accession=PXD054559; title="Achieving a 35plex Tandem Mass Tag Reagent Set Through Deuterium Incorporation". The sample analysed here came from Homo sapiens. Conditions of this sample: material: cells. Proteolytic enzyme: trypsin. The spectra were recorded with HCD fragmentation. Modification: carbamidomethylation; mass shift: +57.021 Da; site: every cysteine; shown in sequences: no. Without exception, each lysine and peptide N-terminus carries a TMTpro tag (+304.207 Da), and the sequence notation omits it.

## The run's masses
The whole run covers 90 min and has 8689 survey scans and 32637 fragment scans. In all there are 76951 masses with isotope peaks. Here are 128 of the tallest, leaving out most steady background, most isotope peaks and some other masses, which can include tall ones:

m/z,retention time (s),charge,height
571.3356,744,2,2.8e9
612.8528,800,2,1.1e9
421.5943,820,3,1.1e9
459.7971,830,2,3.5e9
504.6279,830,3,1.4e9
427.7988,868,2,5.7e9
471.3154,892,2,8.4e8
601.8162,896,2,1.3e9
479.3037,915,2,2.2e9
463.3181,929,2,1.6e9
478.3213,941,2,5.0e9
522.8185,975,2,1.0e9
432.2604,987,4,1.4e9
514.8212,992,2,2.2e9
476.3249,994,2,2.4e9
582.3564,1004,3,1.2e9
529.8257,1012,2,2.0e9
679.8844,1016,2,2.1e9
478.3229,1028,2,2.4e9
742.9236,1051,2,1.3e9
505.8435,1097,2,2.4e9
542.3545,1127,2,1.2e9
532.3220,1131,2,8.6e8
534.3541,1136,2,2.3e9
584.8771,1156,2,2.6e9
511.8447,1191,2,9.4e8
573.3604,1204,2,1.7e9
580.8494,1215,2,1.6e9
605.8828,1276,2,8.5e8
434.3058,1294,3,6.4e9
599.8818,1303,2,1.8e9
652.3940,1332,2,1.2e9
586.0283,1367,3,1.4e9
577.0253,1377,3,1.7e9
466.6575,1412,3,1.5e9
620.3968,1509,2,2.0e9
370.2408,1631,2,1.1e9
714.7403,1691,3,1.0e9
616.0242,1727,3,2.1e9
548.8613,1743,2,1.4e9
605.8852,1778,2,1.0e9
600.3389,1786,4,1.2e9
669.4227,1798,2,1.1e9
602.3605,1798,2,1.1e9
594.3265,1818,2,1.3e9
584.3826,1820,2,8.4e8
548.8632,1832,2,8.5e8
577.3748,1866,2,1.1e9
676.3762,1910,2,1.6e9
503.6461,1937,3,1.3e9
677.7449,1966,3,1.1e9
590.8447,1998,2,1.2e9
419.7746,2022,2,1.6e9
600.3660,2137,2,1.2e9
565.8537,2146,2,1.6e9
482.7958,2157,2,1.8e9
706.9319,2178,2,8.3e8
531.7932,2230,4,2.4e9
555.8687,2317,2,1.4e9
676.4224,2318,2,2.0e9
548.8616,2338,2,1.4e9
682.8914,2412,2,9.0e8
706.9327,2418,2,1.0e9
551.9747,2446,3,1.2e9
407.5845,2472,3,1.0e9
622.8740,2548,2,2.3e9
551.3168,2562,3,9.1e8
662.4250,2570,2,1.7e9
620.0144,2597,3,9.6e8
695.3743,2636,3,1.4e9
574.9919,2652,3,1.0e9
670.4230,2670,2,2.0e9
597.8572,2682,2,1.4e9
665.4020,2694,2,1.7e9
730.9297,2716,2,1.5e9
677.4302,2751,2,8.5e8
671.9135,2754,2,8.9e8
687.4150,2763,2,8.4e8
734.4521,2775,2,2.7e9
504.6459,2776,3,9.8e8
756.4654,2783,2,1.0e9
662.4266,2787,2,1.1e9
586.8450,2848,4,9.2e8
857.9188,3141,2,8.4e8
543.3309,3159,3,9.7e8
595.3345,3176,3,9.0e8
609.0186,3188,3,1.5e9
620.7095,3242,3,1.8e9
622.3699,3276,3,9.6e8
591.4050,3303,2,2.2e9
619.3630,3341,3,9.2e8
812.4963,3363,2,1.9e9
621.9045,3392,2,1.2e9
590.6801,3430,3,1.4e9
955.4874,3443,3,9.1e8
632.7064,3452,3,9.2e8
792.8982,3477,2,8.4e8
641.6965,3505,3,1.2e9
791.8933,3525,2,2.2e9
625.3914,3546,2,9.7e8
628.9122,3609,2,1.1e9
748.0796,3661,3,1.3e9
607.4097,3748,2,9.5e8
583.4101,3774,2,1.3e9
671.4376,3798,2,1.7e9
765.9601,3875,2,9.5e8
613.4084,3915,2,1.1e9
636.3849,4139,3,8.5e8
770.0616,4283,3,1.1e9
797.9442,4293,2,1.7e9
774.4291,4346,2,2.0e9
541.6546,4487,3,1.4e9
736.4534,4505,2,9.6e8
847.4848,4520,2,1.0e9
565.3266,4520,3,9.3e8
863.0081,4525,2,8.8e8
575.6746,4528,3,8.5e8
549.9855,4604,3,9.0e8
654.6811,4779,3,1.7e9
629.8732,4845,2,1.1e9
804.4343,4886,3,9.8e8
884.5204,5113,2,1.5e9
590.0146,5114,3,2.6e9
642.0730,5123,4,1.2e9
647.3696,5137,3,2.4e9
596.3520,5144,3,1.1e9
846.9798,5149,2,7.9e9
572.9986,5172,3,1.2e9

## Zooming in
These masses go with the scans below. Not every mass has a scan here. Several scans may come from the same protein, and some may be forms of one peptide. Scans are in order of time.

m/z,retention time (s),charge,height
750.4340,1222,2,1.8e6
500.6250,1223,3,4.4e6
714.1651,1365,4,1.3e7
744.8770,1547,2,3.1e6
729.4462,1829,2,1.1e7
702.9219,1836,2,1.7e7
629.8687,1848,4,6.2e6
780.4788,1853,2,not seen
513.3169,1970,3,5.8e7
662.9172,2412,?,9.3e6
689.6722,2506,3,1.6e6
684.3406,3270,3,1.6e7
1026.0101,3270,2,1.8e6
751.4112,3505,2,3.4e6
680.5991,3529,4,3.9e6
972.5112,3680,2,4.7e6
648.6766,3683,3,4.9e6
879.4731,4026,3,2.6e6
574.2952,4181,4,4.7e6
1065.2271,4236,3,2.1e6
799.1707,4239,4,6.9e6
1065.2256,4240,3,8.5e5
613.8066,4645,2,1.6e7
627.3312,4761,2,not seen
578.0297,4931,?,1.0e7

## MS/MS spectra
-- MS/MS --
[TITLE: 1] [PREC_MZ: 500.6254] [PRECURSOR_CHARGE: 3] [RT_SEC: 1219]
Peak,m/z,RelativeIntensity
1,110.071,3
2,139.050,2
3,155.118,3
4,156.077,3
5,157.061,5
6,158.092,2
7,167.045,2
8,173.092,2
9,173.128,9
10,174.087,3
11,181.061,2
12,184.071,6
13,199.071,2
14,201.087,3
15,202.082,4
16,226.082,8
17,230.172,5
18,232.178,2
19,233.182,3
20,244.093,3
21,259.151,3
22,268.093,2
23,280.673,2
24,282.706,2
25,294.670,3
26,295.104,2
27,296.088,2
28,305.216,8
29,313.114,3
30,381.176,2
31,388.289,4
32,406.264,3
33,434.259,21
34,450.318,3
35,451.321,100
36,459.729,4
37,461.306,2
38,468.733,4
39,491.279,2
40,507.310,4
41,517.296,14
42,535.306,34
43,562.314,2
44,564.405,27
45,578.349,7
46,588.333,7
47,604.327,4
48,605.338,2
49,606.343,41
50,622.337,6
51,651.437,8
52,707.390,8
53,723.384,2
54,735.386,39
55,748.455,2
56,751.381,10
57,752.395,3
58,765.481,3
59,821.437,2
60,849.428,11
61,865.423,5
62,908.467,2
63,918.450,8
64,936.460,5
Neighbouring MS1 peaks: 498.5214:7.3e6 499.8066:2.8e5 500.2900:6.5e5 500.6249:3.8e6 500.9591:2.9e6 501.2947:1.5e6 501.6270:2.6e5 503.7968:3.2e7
What each peak is: 451.321 -> y1 +K, 564.405 -> y2 +L, 282.706 -> y2 2+, 651.437 -> y3 +S, 765.481 -> y4 +N, 434.259 -> b1 +E, 535.306 -> b2 +T, 606.343 -> b3 +A, 735.386 -> b4 +E, 849.428 -> b5 +N, 936.460 -> b6 +S, 748.455 -> y4-NH3, 517.296 -> b2-H2O, 588.333 -> b3-H2O, 918.450 -> b6-H2O, 406.264 -> a1, 507.310 -> a2, 578.349 -> a3, 707.390 -> a4, 821.437 -> a5, 908.467 -> a6, 173.092 -> internal TA, 174.087 -> internal NS-CO, 184.071 -> internal NS-H2O, 201.087 -> internal AE, 202.082 -> internal NS, 226.082 -> internal EN-H2O, 244.093 -> internal EN, 305.216 -> whole tag
Leading candidate: ETAENSLK
Confidence: confident
From: Heat shock protein 105 kDa (HSPH1, Q92598)

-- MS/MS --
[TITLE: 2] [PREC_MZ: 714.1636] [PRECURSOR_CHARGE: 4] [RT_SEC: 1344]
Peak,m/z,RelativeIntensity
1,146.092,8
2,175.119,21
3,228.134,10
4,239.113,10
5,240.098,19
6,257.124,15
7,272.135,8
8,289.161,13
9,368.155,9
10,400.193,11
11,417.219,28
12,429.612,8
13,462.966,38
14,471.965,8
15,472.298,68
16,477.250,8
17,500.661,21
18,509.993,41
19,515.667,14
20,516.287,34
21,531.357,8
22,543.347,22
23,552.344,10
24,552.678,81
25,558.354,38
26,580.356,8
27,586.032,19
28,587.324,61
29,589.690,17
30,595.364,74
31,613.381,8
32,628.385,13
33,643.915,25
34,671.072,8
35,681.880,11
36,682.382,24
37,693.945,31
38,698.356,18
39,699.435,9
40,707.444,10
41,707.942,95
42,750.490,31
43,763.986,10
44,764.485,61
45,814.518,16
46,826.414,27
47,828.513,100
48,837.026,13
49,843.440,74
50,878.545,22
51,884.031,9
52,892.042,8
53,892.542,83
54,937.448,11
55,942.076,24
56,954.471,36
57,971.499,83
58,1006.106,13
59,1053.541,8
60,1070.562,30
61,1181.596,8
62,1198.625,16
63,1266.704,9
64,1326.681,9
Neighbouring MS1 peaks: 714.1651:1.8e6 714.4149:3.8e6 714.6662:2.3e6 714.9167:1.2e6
What each peak is: 175.119 -> y1 +R, 289.161 -> y2 +N, 417.219 -> y3 +Q, 516.287 -> y4 +V, 587.324 -> y5 +A, 843.440 -> y7 +QQ, 971.499 -> y8 +Q, 1070.562 -> y9 +V, 1198.625 -> y10 +Q, 1326.681 -> y11 +Q, 531.357 -> b4 2+, 643.915 -> b6 2+ +PQ, 429.612 -> b6 3+, 707.942 -> b7 2+ +Q, 472.298 -> b7 3+, 764.485 -> b8 2+ +I, 509.993 -> b8 3+, 828.513 -> b9 2+ +Q, 552.678 -> b9 3+, 892.542 -> b10 2+ +Q, 595.364 -> b10 3+, 942.076 -> b11 2+ +V, 628.385 -> b11 3+, 1006.106 -> b12 2+ +Q, 671.072 -> b12 3+, 272.135 -> y2-NH3, 400.193 -> y3-NH3, 698.356 -> y6-NH3, 826.414 -> y7-NH3, 954.471 -> y8-NH3, 1053.541 -> y9-NH3, 1181.596 -> y10-NH3, 699.435 -> b7-NH3 2+, 884.031 -> b10-NH3 2+, 228.134 -> internal QV, 257.124 -> internal QQ
Leading candidate: KRPAPQQIQQVQQQAVQNR
Confidence: confident
From: SWI/SNF-related matrix-associated actin-dependent regulator of chromatin subfamily D member 1 (SMARCD1, Q96GM5)

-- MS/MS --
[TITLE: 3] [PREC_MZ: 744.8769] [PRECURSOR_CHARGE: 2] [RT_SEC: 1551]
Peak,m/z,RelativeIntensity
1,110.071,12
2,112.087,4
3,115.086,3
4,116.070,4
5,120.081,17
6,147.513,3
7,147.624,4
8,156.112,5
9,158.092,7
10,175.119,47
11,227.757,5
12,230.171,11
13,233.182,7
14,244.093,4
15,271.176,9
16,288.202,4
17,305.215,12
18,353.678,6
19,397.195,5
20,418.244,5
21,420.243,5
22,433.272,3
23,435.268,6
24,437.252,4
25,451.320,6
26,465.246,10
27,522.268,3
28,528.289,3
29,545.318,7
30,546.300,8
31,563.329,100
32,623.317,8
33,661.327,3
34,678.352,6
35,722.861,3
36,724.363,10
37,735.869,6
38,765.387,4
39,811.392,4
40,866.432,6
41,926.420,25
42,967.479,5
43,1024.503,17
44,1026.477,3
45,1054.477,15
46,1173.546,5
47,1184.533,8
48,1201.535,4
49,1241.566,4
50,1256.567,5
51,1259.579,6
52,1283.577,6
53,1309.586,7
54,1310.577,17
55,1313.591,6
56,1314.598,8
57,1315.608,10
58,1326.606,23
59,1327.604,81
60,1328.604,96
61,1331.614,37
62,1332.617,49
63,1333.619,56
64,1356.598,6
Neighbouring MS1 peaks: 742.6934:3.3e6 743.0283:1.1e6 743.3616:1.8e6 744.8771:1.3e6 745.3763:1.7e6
What each peak is: 175.119 -> y1 +R, 288.202 -> y2 +L, 435.268 -> y3 +F, 563.329 -> y4 +Q, 678.352 -> y5 +D, 765.387 -> y6 +S, 866.432 -> y7 +T, 967.479 -> y8 +T, 1024.503 -> y9 +G, 465.246 -> b1 +C, 522.268 -> b2 +G, 623.317 -> b3 +T, 724.363 -> b4 +T, 811.392 -> b5 +S, 926.420 -> b6 +D, 1054.477 -> b7 +Q, 1201.535 -> b8 +F, 158.092 -> y1-NH3, 271.176 -> y2-NH3, 418.244 -> y3-NH3, 545.318 -> y4-H2O, 546.300 -> y4-NH3, 661.327 -> y5-NH3, 1184.533 -> b8-NH3, 437.252 -> a1, 1026.477 -> a7, 1173.546 -> a8, 735.869 -> precursor-H2O 2+, 112.087 -> imm(R-NH3), 120.081 -> imm(F), 305.215 -> whole tag
Leading candidate: CGTTSDQFLR
Confidence: confident
From: 26S proteasome non-ATPase regulatory subunit 1 (PSMD1, Q99460)

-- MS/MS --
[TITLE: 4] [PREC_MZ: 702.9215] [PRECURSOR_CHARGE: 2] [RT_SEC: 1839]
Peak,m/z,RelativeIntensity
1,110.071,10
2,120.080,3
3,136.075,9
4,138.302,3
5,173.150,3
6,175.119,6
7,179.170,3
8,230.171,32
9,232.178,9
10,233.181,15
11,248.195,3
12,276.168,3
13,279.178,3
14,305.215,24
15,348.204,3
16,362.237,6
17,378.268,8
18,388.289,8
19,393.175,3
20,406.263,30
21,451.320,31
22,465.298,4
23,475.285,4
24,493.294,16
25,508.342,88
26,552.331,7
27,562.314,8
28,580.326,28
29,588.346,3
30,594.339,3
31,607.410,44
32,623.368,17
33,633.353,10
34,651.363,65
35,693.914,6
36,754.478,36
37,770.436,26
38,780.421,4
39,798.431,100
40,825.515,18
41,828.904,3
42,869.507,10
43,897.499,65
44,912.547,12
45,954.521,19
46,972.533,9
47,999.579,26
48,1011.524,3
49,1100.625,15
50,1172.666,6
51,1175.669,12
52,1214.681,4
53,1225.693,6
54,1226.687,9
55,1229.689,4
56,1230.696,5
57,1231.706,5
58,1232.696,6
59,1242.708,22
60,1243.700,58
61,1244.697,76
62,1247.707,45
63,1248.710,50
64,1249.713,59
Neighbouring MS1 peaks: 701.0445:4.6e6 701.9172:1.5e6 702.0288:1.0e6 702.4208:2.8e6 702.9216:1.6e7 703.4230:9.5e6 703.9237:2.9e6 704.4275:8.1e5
What each peak is: 451.320 -> y1 +K, 508.342 -> y2 +G, 607.410 -> y3 +V, 754.478 -> y4 +F, 825.515 -> y5 +A, 912.547 -> y6 +S, 999.579 -> y7 +S, 406.263 -> b1 +T, 493.294 -> b2 +S, 580.326 -> b3 +S, 651.363 -> b4 +A, 798.431 -> b5 +F, 897.499 -> b6 +V, 954.521 -> b7 +G, 475.285 -> b2-H2O, 562.314 -> b3-H2O, 633.353 -> b4-H2O, 780.421 -> b5-H2O, 378.268 -> a1, 465.298 -> a2, 552.331 -> a3, 623.368 -> a4, 770.436 -> a5, 869.507 -> a6, 693.914 -> precursor-H2O 2+, 393.175 -> internal SSAF, 120.080 -> imm(F), 305.215 -> whole tag
Leading candidate: TSSAFVGK
Confidence: confident
From: 26S proteasome non-ATPase regulatory subunit 1 (PSMD1, Q99460)

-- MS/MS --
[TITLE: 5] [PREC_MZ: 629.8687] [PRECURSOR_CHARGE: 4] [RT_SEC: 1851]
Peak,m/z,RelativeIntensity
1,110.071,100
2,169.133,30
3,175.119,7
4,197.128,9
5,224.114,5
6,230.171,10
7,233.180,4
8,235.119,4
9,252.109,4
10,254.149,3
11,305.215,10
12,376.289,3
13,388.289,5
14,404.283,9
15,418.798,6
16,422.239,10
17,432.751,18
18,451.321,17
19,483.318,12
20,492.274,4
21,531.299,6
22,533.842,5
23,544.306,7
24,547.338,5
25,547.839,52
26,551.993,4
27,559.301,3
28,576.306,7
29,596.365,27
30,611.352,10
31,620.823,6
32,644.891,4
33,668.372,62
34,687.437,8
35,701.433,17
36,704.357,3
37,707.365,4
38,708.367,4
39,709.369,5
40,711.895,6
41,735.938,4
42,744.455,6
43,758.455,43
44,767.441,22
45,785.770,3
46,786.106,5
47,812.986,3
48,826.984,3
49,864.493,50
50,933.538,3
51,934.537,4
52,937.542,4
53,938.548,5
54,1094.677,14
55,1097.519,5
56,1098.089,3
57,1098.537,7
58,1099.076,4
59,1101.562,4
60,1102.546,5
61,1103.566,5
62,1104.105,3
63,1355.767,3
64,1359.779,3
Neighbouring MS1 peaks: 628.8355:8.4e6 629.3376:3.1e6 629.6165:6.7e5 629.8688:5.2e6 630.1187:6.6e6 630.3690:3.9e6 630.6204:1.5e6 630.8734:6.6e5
What each peak is: 451.321 -> y1 +K, 611.352 -> y2 +C, 668.372 -> y3 +G, 767.441 -> y4 +V, 864.493 -> y5 +P, 432.751 -> y5 2+, 711.895 -> y10 2+, 404.283 -> b1 +V, 418.798 -> b2 2+ +K, 483.318 -> b3 2+ +E, 1094.677 -> b4 +E, 547.839 -> b4 2+, 596.365 -> b5 2+ +P, 644.891 -> b6 2+ +P, 701.433 -> b7 2+ +I, 758.455 -> b8 2+ +N, 826.984 -> b9 2+ +H, 376.289 -> a1, 169.133 -> internal PV-CO, 197.128 -> internal PV, 224.114 -> internal NH-CO, 235.119 -> internal HP, 252.109 -> internal NH, 254.149 -> internal PVG, 422.239 -> internal PPIN, 559.301 -> internal PPINH, 110.071 -> imm(H), 305.215 -> whole tag
Leading candidate: VKEEPPINHPVGCK
Confidence: confident
From: Box C/D snoRNA protein 1 (ZNHIT6, Q9NWK9)

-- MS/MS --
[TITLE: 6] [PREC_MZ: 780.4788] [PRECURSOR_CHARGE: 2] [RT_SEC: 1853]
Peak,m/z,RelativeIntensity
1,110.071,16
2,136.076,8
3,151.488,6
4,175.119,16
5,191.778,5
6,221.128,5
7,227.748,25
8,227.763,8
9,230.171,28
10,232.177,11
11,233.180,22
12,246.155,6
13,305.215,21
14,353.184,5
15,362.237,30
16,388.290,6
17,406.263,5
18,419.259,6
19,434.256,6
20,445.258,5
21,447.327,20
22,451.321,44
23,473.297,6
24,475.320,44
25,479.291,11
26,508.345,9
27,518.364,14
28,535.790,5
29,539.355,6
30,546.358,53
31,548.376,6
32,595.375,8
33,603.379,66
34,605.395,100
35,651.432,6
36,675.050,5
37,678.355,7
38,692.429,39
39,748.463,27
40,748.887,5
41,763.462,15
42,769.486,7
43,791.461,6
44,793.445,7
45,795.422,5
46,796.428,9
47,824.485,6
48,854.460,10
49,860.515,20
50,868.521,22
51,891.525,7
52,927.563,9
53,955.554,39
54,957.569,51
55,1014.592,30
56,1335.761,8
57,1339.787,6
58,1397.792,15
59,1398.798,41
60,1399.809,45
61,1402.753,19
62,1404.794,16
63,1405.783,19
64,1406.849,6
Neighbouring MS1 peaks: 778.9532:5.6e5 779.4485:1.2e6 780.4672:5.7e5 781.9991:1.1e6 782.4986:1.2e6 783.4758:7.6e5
What each peak is: 451.321 -> y1 +K, 508.345 -> y2 +G, 605.395 -> y3 +P, 692.429 -> y4 +S, 763.462 -> y5 +A, 860.515 -> y6 +P, 957.569 -> y7 +P, 479.291 -> y7 2+, 1014.592 -> y8 +G, 362.237 -> b1 +G, 475.320 -> b2 +L, 546.358 -> b3 +A, 603.379 -> b4 +G, 868.521 -> b7 +PPA, 955.554 -> b8 +S, 447.327 -> a2, 518.364 -> a3, 927.563 -> a8, 353.184 -> internal PPAS, 305.215 -> whole tag
Leading candidate: GLAGPPASPGK
Confidence: fairly confident
From: NHS-like protein 3 (NHSL3, Q9P206)

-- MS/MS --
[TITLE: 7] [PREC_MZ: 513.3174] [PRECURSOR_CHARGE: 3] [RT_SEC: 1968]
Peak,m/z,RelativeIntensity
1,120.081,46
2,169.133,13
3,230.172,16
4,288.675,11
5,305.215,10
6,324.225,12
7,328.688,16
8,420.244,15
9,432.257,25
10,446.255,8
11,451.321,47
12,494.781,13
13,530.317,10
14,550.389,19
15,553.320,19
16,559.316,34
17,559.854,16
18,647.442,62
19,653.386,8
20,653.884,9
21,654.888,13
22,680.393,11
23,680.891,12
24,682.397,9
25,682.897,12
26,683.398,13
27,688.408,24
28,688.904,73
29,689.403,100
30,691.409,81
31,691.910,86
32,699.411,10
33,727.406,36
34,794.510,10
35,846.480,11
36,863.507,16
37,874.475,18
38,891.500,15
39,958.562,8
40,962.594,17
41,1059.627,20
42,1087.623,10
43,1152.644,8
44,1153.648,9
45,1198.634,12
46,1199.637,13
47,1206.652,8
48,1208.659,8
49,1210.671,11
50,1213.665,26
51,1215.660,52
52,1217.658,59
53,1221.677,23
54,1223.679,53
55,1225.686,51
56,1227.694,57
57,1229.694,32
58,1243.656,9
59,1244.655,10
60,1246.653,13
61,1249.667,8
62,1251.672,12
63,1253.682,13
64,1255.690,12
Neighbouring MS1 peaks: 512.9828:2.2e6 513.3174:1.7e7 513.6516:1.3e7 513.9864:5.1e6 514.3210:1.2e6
What each peak is: 451.321 -> y1 +K, 550.389 -> y2 +V, 647.442 -> y3 +P, 324.225 -> y3 2+, 794.510 -> y4 +F, 962.594 -> y6 +PA, 559.854 -> y7 2+ +R, 420.244 -> b1 +D, 288.675 -> b2 2+ +R, 891.500 -> b5 +PAF, 446.255 -> b5 2+, 494.781 -> b6 2+ +P, 1087.623 -> b7 +V, 559.316 -> b2-NH3, 328.688 -> b3-NH3 2+, 727.406 -> b4-NH3, 874.475 -> b5-NH3, 863.507 -> a5, 1059.627 -> a7, 120.081 -> imm(F), 305.215 -> whole tag
Leading candidate: DRPAFPVK
Confidence: confident
From: Chromatin assembly factor 1 subunit A (CHAF1A, Q13111)

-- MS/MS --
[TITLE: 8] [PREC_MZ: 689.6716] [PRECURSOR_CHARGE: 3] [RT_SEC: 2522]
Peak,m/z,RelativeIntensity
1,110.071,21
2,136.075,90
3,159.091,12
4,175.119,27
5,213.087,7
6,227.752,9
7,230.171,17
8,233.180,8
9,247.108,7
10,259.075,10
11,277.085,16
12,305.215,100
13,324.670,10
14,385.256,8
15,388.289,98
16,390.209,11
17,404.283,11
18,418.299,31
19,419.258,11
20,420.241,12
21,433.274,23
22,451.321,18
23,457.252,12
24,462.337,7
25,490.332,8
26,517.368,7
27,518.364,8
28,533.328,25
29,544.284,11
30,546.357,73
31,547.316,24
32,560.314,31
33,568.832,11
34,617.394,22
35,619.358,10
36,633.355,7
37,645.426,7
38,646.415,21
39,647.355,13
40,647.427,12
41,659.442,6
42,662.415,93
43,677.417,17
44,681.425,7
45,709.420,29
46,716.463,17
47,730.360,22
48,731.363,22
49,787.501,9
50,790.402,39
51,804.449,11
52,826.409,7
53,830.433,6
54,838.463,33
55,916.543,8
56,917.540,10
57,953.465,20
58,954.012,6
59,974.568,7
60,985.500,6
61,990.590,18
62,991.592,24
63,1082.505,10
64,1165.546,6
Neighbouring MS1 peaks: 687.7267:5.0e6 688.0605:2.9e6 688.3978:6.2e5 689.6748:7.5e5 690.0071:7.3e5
What each peak is: 175.119 -> y1 +R, 390.209 -> y3 +SQ, 560.314 -> y5 +GI, 790.402 -> y7 +TE, 953.465 -> y8 +Y, 1082.505 -> y9 +E, 418.299 -> b1 +I, 546.357 -> b2 +Q, 709.420 -> b3 +Y, 838.463 -> b4 +E, 985.500 -> b5 +M(+15.99), 1165.546 -> y10-CH4SO, 518.364 -> a2, 681.425 -> a3, 136.075 -> imm(Y), 305.215 -> whole tag
Leading candidate: IQYEM(+15.99)EYTEGISQR
Confidence: confident
From: Mitochondrial fission factor (MFF, Q9GZY8)

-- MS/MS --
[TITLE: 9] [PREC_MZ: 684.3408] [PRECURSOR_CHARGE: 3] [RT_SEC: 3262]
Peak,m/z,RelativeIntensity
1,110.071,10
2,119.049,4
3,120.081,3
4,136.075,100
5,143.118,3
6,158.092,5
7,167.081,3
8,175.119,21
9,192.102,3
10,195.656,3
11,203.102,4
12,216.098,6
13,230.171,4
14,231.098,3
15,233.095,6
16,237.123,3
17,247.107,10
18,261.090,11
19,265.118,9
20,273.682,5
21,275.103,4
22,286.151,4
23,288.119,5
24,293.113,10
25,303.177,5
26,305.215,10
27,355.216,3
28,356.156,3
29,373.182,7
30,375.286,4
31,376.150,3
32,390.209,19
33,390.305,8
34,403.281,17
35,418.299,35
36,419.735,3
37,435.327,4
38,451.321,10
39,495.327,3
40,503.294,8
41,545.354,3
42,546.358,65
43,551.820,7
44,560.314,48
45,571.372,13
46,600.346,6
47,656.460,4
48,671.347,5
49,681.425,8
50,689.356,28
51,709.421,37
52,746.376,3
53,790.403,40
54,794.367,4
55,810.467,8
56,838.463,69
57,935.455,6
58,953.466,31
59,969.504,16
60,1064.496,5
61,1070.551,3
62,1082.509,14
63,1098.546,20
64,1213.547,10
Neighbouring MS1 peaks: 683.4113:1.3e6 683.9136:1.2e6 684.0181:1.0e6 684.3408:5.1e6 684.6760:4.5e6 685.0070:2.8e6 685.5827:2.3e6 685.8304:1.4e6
Relative to scan 8, the neutral mass is about 15.99 Da lighter. The peaks in common include scan 8's b3, b4, y1, y3, y5, y7, y8 and y9. Shifted by that mass: that scan's b5 to 969.504.
What each peak is: 175.119 -> y1 +R, 303.177 -> y2 +Q, 390.209 -> y3 +S, 503.294 -> y4 +I, 560.314 -> y5 +G, 689.356 -> y6 +E, 790.403 -> y7 +T, 953.466 -> y8 +Y, 1082.509 -> y9 +E, 1213.547 -> y10 +M, 418.299 -> b1 +I, 546.358 -> b2 +Q, 709.421 -> b3 +Y, 838.463 -> b4 +E, 969.504 -> b5 +M, 1098.546 -> b6 +E, 158.092 -> y1-NH3, 286.151 -> y2-NH3, 373.182 -> y3-NH3, 671.347 -> y6-H2O, 935.455 -> y8-H2O, 1064.496 -> y9-H2O, 390.305 -> a1, 681.425 -> a3, 810.467 -> a4, 1070.551 -> a6, 203.102 -> internal TE-CO, 216.098 -> internal SQ, 231.098 -> internal TE, 233.095 -> internal EM-CO, 237.123 -> internal YT-CO, 247.107 -> internal YT-H2O, 261.090 -> internal EM, 265.118 -> internal YT, 275.103 -> internal YE-H2O, 288.119 -> internal TEG, 293.113 -> internal YE, 136.075 -> imm(Y), 305.215 -> whole tag
Leading candidate: IQYEMEYTEGISQR
Confidence: confident
From: Mitochondrial fission factor (MFF, Q9GZY8)

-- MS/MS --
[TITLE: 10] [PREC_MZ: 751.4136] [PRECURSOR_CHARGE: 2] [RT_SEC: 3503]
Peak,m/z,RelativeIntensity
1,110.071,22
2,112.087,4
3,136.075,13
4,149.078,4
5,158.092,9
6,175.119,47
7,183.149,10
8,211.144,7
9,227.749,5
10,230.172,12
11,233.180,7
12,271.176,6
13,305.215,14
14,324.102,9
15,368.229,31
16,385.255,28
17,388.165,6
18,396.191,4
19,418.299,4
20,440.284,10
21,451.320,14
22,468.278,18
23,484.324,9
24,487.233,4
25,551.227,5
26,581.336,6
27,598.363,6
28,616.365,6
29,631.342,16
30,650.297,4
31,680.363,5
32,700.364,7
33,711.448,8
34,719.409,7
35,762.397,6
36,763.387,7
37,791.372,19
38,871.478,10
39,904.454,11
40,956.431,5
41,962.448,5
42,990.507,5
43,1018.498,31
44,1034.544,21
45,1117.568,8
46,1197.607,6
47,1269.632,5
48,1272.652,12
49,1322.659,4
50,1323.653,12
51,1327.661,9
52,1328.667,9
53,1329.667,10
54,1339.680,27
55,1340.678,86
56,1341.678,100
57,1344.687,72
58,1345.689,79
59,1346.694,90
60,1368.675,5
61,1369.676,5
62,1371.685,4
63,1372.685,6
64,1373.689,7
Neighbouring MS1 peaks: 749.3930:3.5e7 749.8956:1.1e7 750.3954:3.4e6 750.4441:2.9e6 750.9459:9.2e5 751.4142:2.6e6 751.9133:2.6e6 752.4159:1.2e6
What each peak is: 175.119 -> y1 +R, 385.255 -> y3 +PL, 484.324 -> y4 +V, 598.363 -> y5 +N, 711.448 -> y6 +L, 871.478 -> y7 +C, 1034.544 -> y8 +Y, 468.278 -> b1 +Y, 631.342 -> b2 +Y, 791.372 -> b3 +C, 904.454 -> b4 +L, 1018.498 -> b5 +N, 1117.568 -> b6 +V, 158.092 -> y1-NH3, 271.176 -> y2-NH3, 368.229 -> y3-NH3, 581.336 -> y5-NH3, 440.284 -> a1, 990.507 -> a5, 388.165 -> internal CLN, 487.233 -> internal CLNV, 551.227 -> internal YCLN, 112.087 -> imm(R-NH3), 136.075 -> imm(Y), 305.215 -> whole tag
Leading candidate: YYCLNVPLR
Confidence: confident
From: Histone deacetylase 3 (HDAC3, O15379)

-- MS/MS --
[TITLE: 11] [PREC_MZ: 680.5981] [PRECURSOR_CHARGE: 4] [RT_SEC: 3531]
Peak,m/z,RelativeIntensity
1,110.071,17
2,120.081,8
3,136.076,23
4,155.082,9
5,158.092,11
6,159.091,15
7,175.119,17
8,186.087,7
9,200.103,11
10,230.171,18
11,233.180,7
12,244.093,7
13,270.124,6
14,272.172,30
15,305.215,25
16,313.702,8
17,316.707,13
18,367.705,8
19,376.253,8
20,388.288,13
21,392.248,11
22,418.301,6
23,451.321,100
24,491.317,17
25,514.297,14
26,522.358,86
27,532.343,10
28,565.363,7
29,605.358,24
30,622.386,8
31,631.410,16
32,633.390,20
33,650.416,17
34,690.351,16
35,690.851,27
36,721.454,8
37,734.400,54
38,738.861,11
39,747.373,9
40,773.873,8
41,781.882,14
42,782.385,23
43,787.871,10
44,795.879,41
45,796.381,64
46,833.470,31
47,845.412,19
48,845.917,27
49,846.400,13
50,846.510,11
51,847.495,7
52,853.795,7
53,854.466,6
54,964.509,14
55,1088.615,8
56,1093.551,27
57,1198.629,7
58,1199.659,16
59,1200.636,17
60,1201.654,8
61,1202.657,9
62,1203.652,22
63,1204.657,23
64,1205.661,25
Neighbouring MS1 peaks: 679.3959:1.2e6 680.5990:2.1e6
What each peak is: 451.321 -> y1 +K, 522.358 -> y2 +A, 650.416 -> y3 +Q, 721.454 -> y4 +A, 392.248 -> b1 +S, 491.317 -> b2 +V, 605.358 -> b3 +N, 734.400 -> b4 +E, 833.470 -> b5 +V, 964.509 -> b6 +M, 1093.551 -> b7 +E, 633.390 -> y3-NH3, 159.091 -> imm(W), 305.215 -> whole tag
Leading candidate: SVNEVMEWMNNVM(+15.99)NAQAK
Confidence: tentative
Next best: SVNEVMEWM(+15.99)NNVMNAQAK (doubtful)
Positional isomers that this scan does not fully resolve.
From: Heat shock protein 105 kDa (HSPH1, Q92598)

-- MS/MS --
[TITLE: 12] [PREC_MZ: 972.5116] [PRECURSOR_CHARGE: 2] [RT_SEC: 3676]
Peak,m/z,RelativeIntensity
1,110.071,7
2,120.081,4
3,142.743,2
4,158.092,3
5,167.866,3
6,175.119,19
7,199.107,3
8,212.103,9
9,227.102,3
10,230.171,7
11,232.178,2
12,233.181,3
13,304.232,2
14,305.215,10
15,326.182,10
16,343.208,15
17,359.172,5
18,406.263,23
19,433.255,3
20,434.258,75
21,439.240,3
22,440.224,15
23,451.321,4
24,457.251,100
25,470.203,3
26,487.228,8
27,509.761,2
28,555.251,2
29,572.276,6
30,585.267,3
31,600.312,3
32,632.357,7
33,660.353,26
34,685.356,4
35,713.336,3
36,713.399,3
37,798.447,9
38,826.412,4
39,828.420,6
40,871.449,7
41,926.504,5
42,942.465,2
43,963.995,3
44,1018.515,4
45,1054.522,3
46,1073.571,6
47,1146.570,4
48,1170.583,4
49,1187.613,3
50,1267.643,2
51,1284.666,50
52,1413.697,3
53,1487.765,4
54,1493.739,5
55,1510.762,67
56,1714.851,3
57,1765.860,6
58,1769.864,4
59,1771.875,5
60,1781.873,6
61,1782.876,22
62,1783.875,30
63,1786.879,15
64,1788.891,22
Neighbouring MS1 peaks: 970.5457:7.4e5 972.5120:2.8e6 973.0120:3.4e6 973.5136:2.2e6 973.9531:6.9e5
What each peak is: 175.119 -> y1 +R, 343.208 -> y3 +PA, 457.251 -> y4 +N, 572.276 -> y5 +D, 685.356 -> y6 +L, 798.447 -> y7 +L, 926.504 -> y8 +Q, 1073.571 -> y9 +F, 1187.613 -> y10 +N, 1284.666 -> y11 +P, 1413.697 -> y12 +E, 1510.762 -> y13 +P, 434.258 -> b1 +E, 660.353 -> b3 +PE, 871.449 -> b5 +PN, 1018.515 -> b6 +F, 1146.570 -> b7 +Q, 1487.765 -> b10 +LLD, 158.092 -> y1-NH3, 326.182 -> y3-NH3, 439.240 -> y4-H2O, 440.224 -> y4-NH3, 555.251 -> y5-NH3, 1170.583 -> y10-NH3, 1267.643 -> y11-NH3, 1493.739 -> y13-NH3, 406.263 -> a1, 632.357 -> a3, 963.995 -> precursor-NH3 2+, 199.107 -> internal PE-CO, 212.103 -> internal PN, 227.102 -> internal PE, 359.172 -> internal PNF, 487.228 -> internal PNFQ, 585.267 -> internal PEPNF, 600.312 -> internal PNFQL, 713.399 -> internal PNFQLL, 120.081 -> imm(F), 305.215 -> whole tag
Leading candidate: EPEPNFQLLDNPAR
Confidence: confident
From: 26S proteasome non-ATPase regulatory subunit 1 (PSMD1, Q99460)

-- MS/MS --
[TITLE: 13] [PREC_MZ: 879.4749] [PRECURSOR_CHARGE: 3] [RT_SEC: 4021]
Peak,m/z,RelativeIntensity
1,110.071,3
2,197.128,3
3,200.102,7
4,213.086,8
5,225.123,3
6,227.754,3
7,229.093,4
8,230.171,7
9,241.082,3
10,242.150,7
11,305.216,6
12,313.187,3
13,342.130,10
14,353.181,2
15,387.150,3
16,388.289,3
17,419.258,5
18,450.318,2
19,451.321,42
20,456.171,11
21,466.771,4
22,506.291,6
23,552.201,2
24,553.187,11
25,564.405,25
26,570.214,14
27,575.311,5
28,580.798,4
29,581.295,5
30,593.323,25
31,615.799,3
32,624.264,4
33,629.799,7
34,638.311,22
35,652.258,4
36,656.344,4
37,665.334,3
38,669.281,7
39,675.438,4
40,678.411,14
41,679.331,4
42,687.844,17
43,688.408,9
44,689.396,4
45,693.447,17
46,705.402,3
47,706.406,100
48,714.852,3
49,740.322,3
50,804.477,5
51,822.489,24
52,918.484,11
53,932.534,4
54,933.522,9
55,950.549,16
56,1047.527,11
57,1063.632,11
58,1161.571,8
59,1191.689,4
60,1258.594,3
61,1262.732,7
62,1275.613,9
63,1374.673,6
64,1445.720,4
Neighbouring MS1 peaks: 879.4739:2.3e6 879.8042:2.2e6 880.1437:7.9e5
What each peak is: 451.321 -> y1 +K, 564.405 -> y2 +L, 693.447 -> y3 +E, 822.489 -> y4 +E, 950.549 -> y5 +Q, 1063.632 -> y6 +L, 1191.689 -> y7 +Q, 1262.732 -> y8 +A, 419.258 -> b1 +N, 506.291 -> b2 +S, 593.323 -> b3 +S, 706.406 -> b4 +L, 918.484 -> b6 +PD, 1047.527 -> b7 +E, 1161.571 -> b8 +N, 1275.613 -> b9 +N, 1374.673 -> b10 +V, 1445.720 -> b11 +A, 675.438 -> y3-H2O, 804.477 -> y4-H2O, 932.534 -> y5-H2O, 933.522 -> y5-NH3, 466.771 -> y5-H2O 2+, 575.311 -> b3-H2O, 1258.594 -> b9-NH3, 678.411 -> a4, 200.102 -> internal AQ, 213.086 -> internal PD, 229.093 -> internal NN, 242.150 -> internal QL, 313.187 -> internal AQL, 342.130 -> internal PDE, 387.150 -> internal QEE, 456.171 -> internal PDEN, 570.214 -> internal PDENN, 669.281 -> internal PDENNV, 305.216 -> whole tag
Leading candidate: NSSLPDENNVAQLQEELK
Confidence: confident
From: EVI5-like protein (EVI5L, Q96CN4)

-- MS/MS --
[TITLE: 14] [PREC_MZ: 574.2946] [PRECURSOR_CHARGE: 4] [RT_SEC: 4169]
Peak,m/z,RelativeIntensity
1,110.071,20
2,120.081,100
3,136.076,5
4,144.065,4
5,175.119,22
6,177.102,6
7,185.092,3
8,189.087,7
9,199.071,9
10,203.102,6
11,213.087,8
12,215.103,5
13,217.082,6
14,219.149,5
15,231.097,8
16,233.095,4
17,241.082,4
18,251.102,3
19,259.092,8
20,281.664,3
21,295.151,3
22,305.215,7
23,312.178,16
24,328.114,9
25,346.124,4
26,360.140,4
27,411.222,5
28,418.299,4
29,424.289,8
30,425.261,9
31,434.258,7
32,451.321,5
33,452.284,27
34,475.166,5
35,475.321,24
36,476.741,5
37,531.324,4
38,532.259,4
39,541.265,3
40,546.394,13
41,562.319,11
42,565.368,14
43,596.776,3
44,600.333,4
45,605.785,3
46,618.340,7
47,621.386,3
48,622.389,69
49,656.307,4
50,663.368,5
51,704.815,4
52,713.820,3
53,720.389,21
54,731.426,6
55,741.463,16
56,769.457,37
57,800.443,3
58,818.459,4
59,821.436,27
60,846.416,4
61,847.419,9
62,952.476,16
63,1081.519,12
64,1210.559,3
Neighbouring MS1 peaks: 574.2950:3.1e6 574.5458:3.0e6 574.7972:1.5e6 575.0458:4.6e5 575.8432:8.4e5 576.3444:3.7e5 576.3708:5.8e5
What each peak is: 175.119 -> y1 +R, 312.178 -> y2 +H, 425.261 -> y3 +L, 562.319 -> y4 +H, 281.664 -> y4 2+, 663.368 -> y5 +T, 720.389 -> y6 +G, 821.436 -> y7 +T, 411.222 -> y7 2+, 952.476 -> y8 +M, 476.741 -> y8 2+, 1081.519 -> y9 +E, 541.265 -> y9 2+, 1210.559 -> y10 +E, 605.785 -> y10 2+, 656.307 -> y11 2+ +T, 713.820 -> y12 2+ +D, 452.284 -> b1 +F, 565.368 -> b2 +L, 622.389 -> b3 +G, 769.457 -> b4 +F, 295.151 -> y2-NH3, 532.259 -> y9-H2O 2+, 596.776 -> y10-H2O 2+, 704.815 -> y12-H2O 2+, 424.289 -> a1, 741.463 -> a4, 189.087 -> internal DT-CO, 199.071 -> internal DT-H2O, 203.102 -> internal TE-CO, 213.087 -> internal TE-H2O, 215.103 -> internal VD, 217.082 -> internal DT, 231.097 -> internal TE, 233.095 -> internal MT, 241.082 -> internal EE-H2O, 259.092 -> internal EE, 328.114 -> internal DTE-H2O, 346.124 -> internal DTE, 360.140 -> internal TEE, 475.166 -> internal DTEE, 110.071 -> imm(H), 120.081 -> imm(F), 305.215 -> whole tag
Leading candidate: FLGFVDTEEMTGTHLHR
Confidence: confident
From: Zinc finger MYM-type protein 1 (ZMYM1, Q5SVZ6)

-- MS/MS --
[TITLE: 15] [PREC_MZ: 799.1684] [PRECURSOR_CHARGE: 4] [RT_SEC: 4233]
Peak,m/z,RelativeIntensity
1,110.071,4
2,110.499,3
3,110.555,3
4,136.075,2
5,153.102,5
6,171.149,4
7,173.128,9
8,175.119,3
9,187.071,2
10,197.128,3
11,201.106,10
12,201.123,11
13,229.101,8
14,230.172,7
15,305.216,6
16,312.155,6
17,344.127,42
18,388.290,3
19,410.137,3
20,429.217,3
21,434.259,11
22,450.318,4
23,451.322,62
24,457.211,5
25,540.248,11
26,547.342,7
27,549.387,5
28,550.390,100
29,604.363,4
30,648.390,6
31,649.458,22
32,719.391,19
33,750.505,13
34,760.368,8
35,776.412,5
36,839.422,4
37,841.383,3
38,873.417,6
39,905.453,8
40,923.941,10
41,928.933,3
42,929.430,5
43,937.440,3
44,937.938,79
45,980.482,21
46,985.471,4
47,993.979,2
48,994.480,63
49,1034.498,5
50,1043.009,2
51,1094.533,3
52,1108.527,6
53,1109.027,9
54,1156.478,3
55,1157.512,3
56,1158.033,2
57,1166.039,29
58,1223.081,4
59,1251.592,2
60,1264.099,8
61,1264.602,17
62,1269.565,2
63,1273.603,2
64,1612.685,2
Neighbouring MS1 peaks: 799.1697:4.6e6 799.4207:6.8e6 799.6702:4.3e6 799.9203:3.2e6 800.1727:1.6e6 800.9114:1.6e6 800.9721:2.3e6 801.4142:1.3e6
What each peak is: 451.322 -> y1 +K, 550.390 -> y2 +V, 649.458 -> y3 +V, 750.505 -> y4 +T, 434.259 -> b1 +E, 547.342 -> b2 +I, 604.363 -> b3 +G, 719.391 -> b4 +D, 776.412 -> b5 +G, 905.453 -> b6 +E, 1034.498 -> b7 +E, 760.368 -> b12 2+, 873.417 -> b14 2+ +PE, 937.938 -> b15 2+ +E, 994.480 -> b16 2+ +I, 1043.009 -> b17 2+ +P, 1108.527 -> b18 2+ +M, 1166.039 -> b19 2+ +D, 928.933 -> b15-H2O 2+, 929.430 -> b15-NH3 2+, 985.471 -> b16-H2O 2+, 1264.099 -> b21-H2O 2+, 1264.602 -> b21-NH3 2+, 173.128 -> internal TV-CO, 187.071 -> internal GE, 201.106 -> internal PM-CO, 201.123 -> internal TV, 229.101 -> internal PM, 344.127 -> internal PMD, 457.211 -> internal IPMD, 305.216 -> whole tag, 1109.027 -> b18 2+ isotope
Leading candidate: EIGDGEEGSGQRPEEIPMDLTVVK
Confidence: confident
From: Box C/D snoRNA protein 1 (ZNHIT6, Q9NWK9)

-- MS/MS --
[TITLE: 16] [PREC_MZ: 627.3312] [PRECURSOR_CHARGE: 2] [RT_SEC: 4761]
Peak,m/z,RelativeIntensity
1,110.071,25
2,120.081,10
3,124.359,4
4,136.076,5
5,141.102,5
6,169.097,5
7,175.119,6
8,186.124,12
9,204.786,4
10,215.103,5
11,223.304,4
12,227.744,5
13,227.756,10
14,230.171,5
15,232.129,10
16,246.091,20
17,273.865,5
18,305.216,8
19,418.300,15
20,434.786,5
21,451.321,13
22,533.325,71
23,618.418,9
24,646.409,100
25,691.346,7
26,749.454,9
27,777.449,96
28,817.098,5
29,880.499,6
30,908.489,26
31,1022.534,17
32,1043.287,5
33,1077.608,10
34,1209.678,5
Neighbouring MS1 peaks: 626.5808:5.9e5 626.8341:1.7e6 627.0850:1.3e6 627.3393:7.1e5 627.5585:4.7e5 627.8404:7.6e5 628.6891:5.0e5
What each peak is: 232.129 -> y2 +VN, 418.300 -> b1 +L, 533.325 -> b2 +D, 646.409 -> b3 +L, 777.449 -> b4 +M, 908.489 -> b5 +M, 1022.534 -> b6 +N, 215.103 -> y2-NH3, 618.418 -> a3, 749.454 -> a4, 880.499 -> a5, 246.091 -> internal MN, 305.216 -> whole tag
Leading candidate: LDLMMNVN
Confidence: confident
From: Hydroxysteroid dehydrogenase-like protein 2 (HSDL2, Q6YN16)

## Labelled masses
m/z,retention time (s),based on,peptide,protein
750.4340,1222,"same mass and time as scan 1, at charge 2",ETAENSLK,HSPH1
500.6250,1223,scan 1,ETAENSLK,HSPH1
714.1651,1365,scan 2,KRPAPQQIQQVQQQAVQNR,SMARCD1
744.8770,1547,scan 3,CGTTSDQFLR,PSMD1
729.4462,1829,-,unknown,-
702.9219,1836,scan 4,TSSAFVGK,PSMD1
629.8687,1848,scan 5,VKEEPPINHPVGCK,ZNHIT6
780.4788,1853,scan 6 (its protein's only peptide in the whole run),GLAGPPASPGK,NHSL3 (rests on one peptide)
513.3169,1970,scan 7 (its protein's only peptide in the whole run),DRPAFPVK,CHAF1A (rests on one peptide)
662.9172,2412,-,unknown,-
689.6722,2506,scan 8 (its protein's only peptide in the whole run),IQYEM(+15.99)EYTEGISQR,MFF (rests on one peptide)
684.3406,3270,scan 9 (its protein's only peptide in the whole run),IQYEMEYTEGISQR,MFF (rests on one peptide)
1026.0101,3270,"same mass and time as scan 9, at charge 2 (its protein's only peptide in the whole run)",IQYEMEYTEGISQR,MFF (rests on one peptide)
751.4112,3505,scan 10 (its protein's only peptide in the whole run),YYCLNVPLR,HDAC3 (rests on one peptide)
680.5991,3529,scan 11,SVNEVMEWMNNVM(+15.99)NAQAK (site uncertain),HSPH1
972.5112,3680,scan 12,EPEPNFQLLDNPAR,PSMD1
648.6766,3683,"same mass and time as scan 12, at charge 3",EPEPNFQLLDNPAR,PSMD1
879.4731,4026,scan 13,NSSLPDENNVAQLQEELK,EVI5L
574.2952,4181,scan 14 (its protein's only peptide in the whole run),FLGFVDTEEMTGTHLHR,ZMYM1 (rests on one peptide)
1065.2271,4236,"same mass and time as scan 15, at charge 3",EIGDGEEGSGQRPEEIPMDLTVVK,ZNHIT6
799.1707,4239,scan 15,EIGDGEEGSGQRPEEIPMDLTVVK,ZNHIT6
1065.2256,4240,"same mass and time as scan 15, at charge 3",EIGDGEEGSGQRPEEIPMDLTVVK,ZNHIT6
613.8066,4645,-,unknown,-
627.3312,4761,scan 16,LDLMMNVN,HSDL2
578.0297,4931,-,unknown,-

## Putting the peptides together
- Scans 1 and 11: 2 peptides of Heat shock protein 105 kDa (HSPH1, Q92598). These scans cover residues 127-134 and 754-771 of its 858 residues.
- Scans 3, 4 and 12: 3 peptides of 26S proteasome non-ATPase regulatory subunit 1 (PSMD1, Q99460). These scans cover residues 303-310, 378-387 and 870-883 of its 953 residues.
- Scans 5 and 15: 2 peptides of Box C/D snoRNA protein 1 (ZNHIT6, Q9NWK9). These scans cover residues 56-79 and 199-212 of its 470 residues.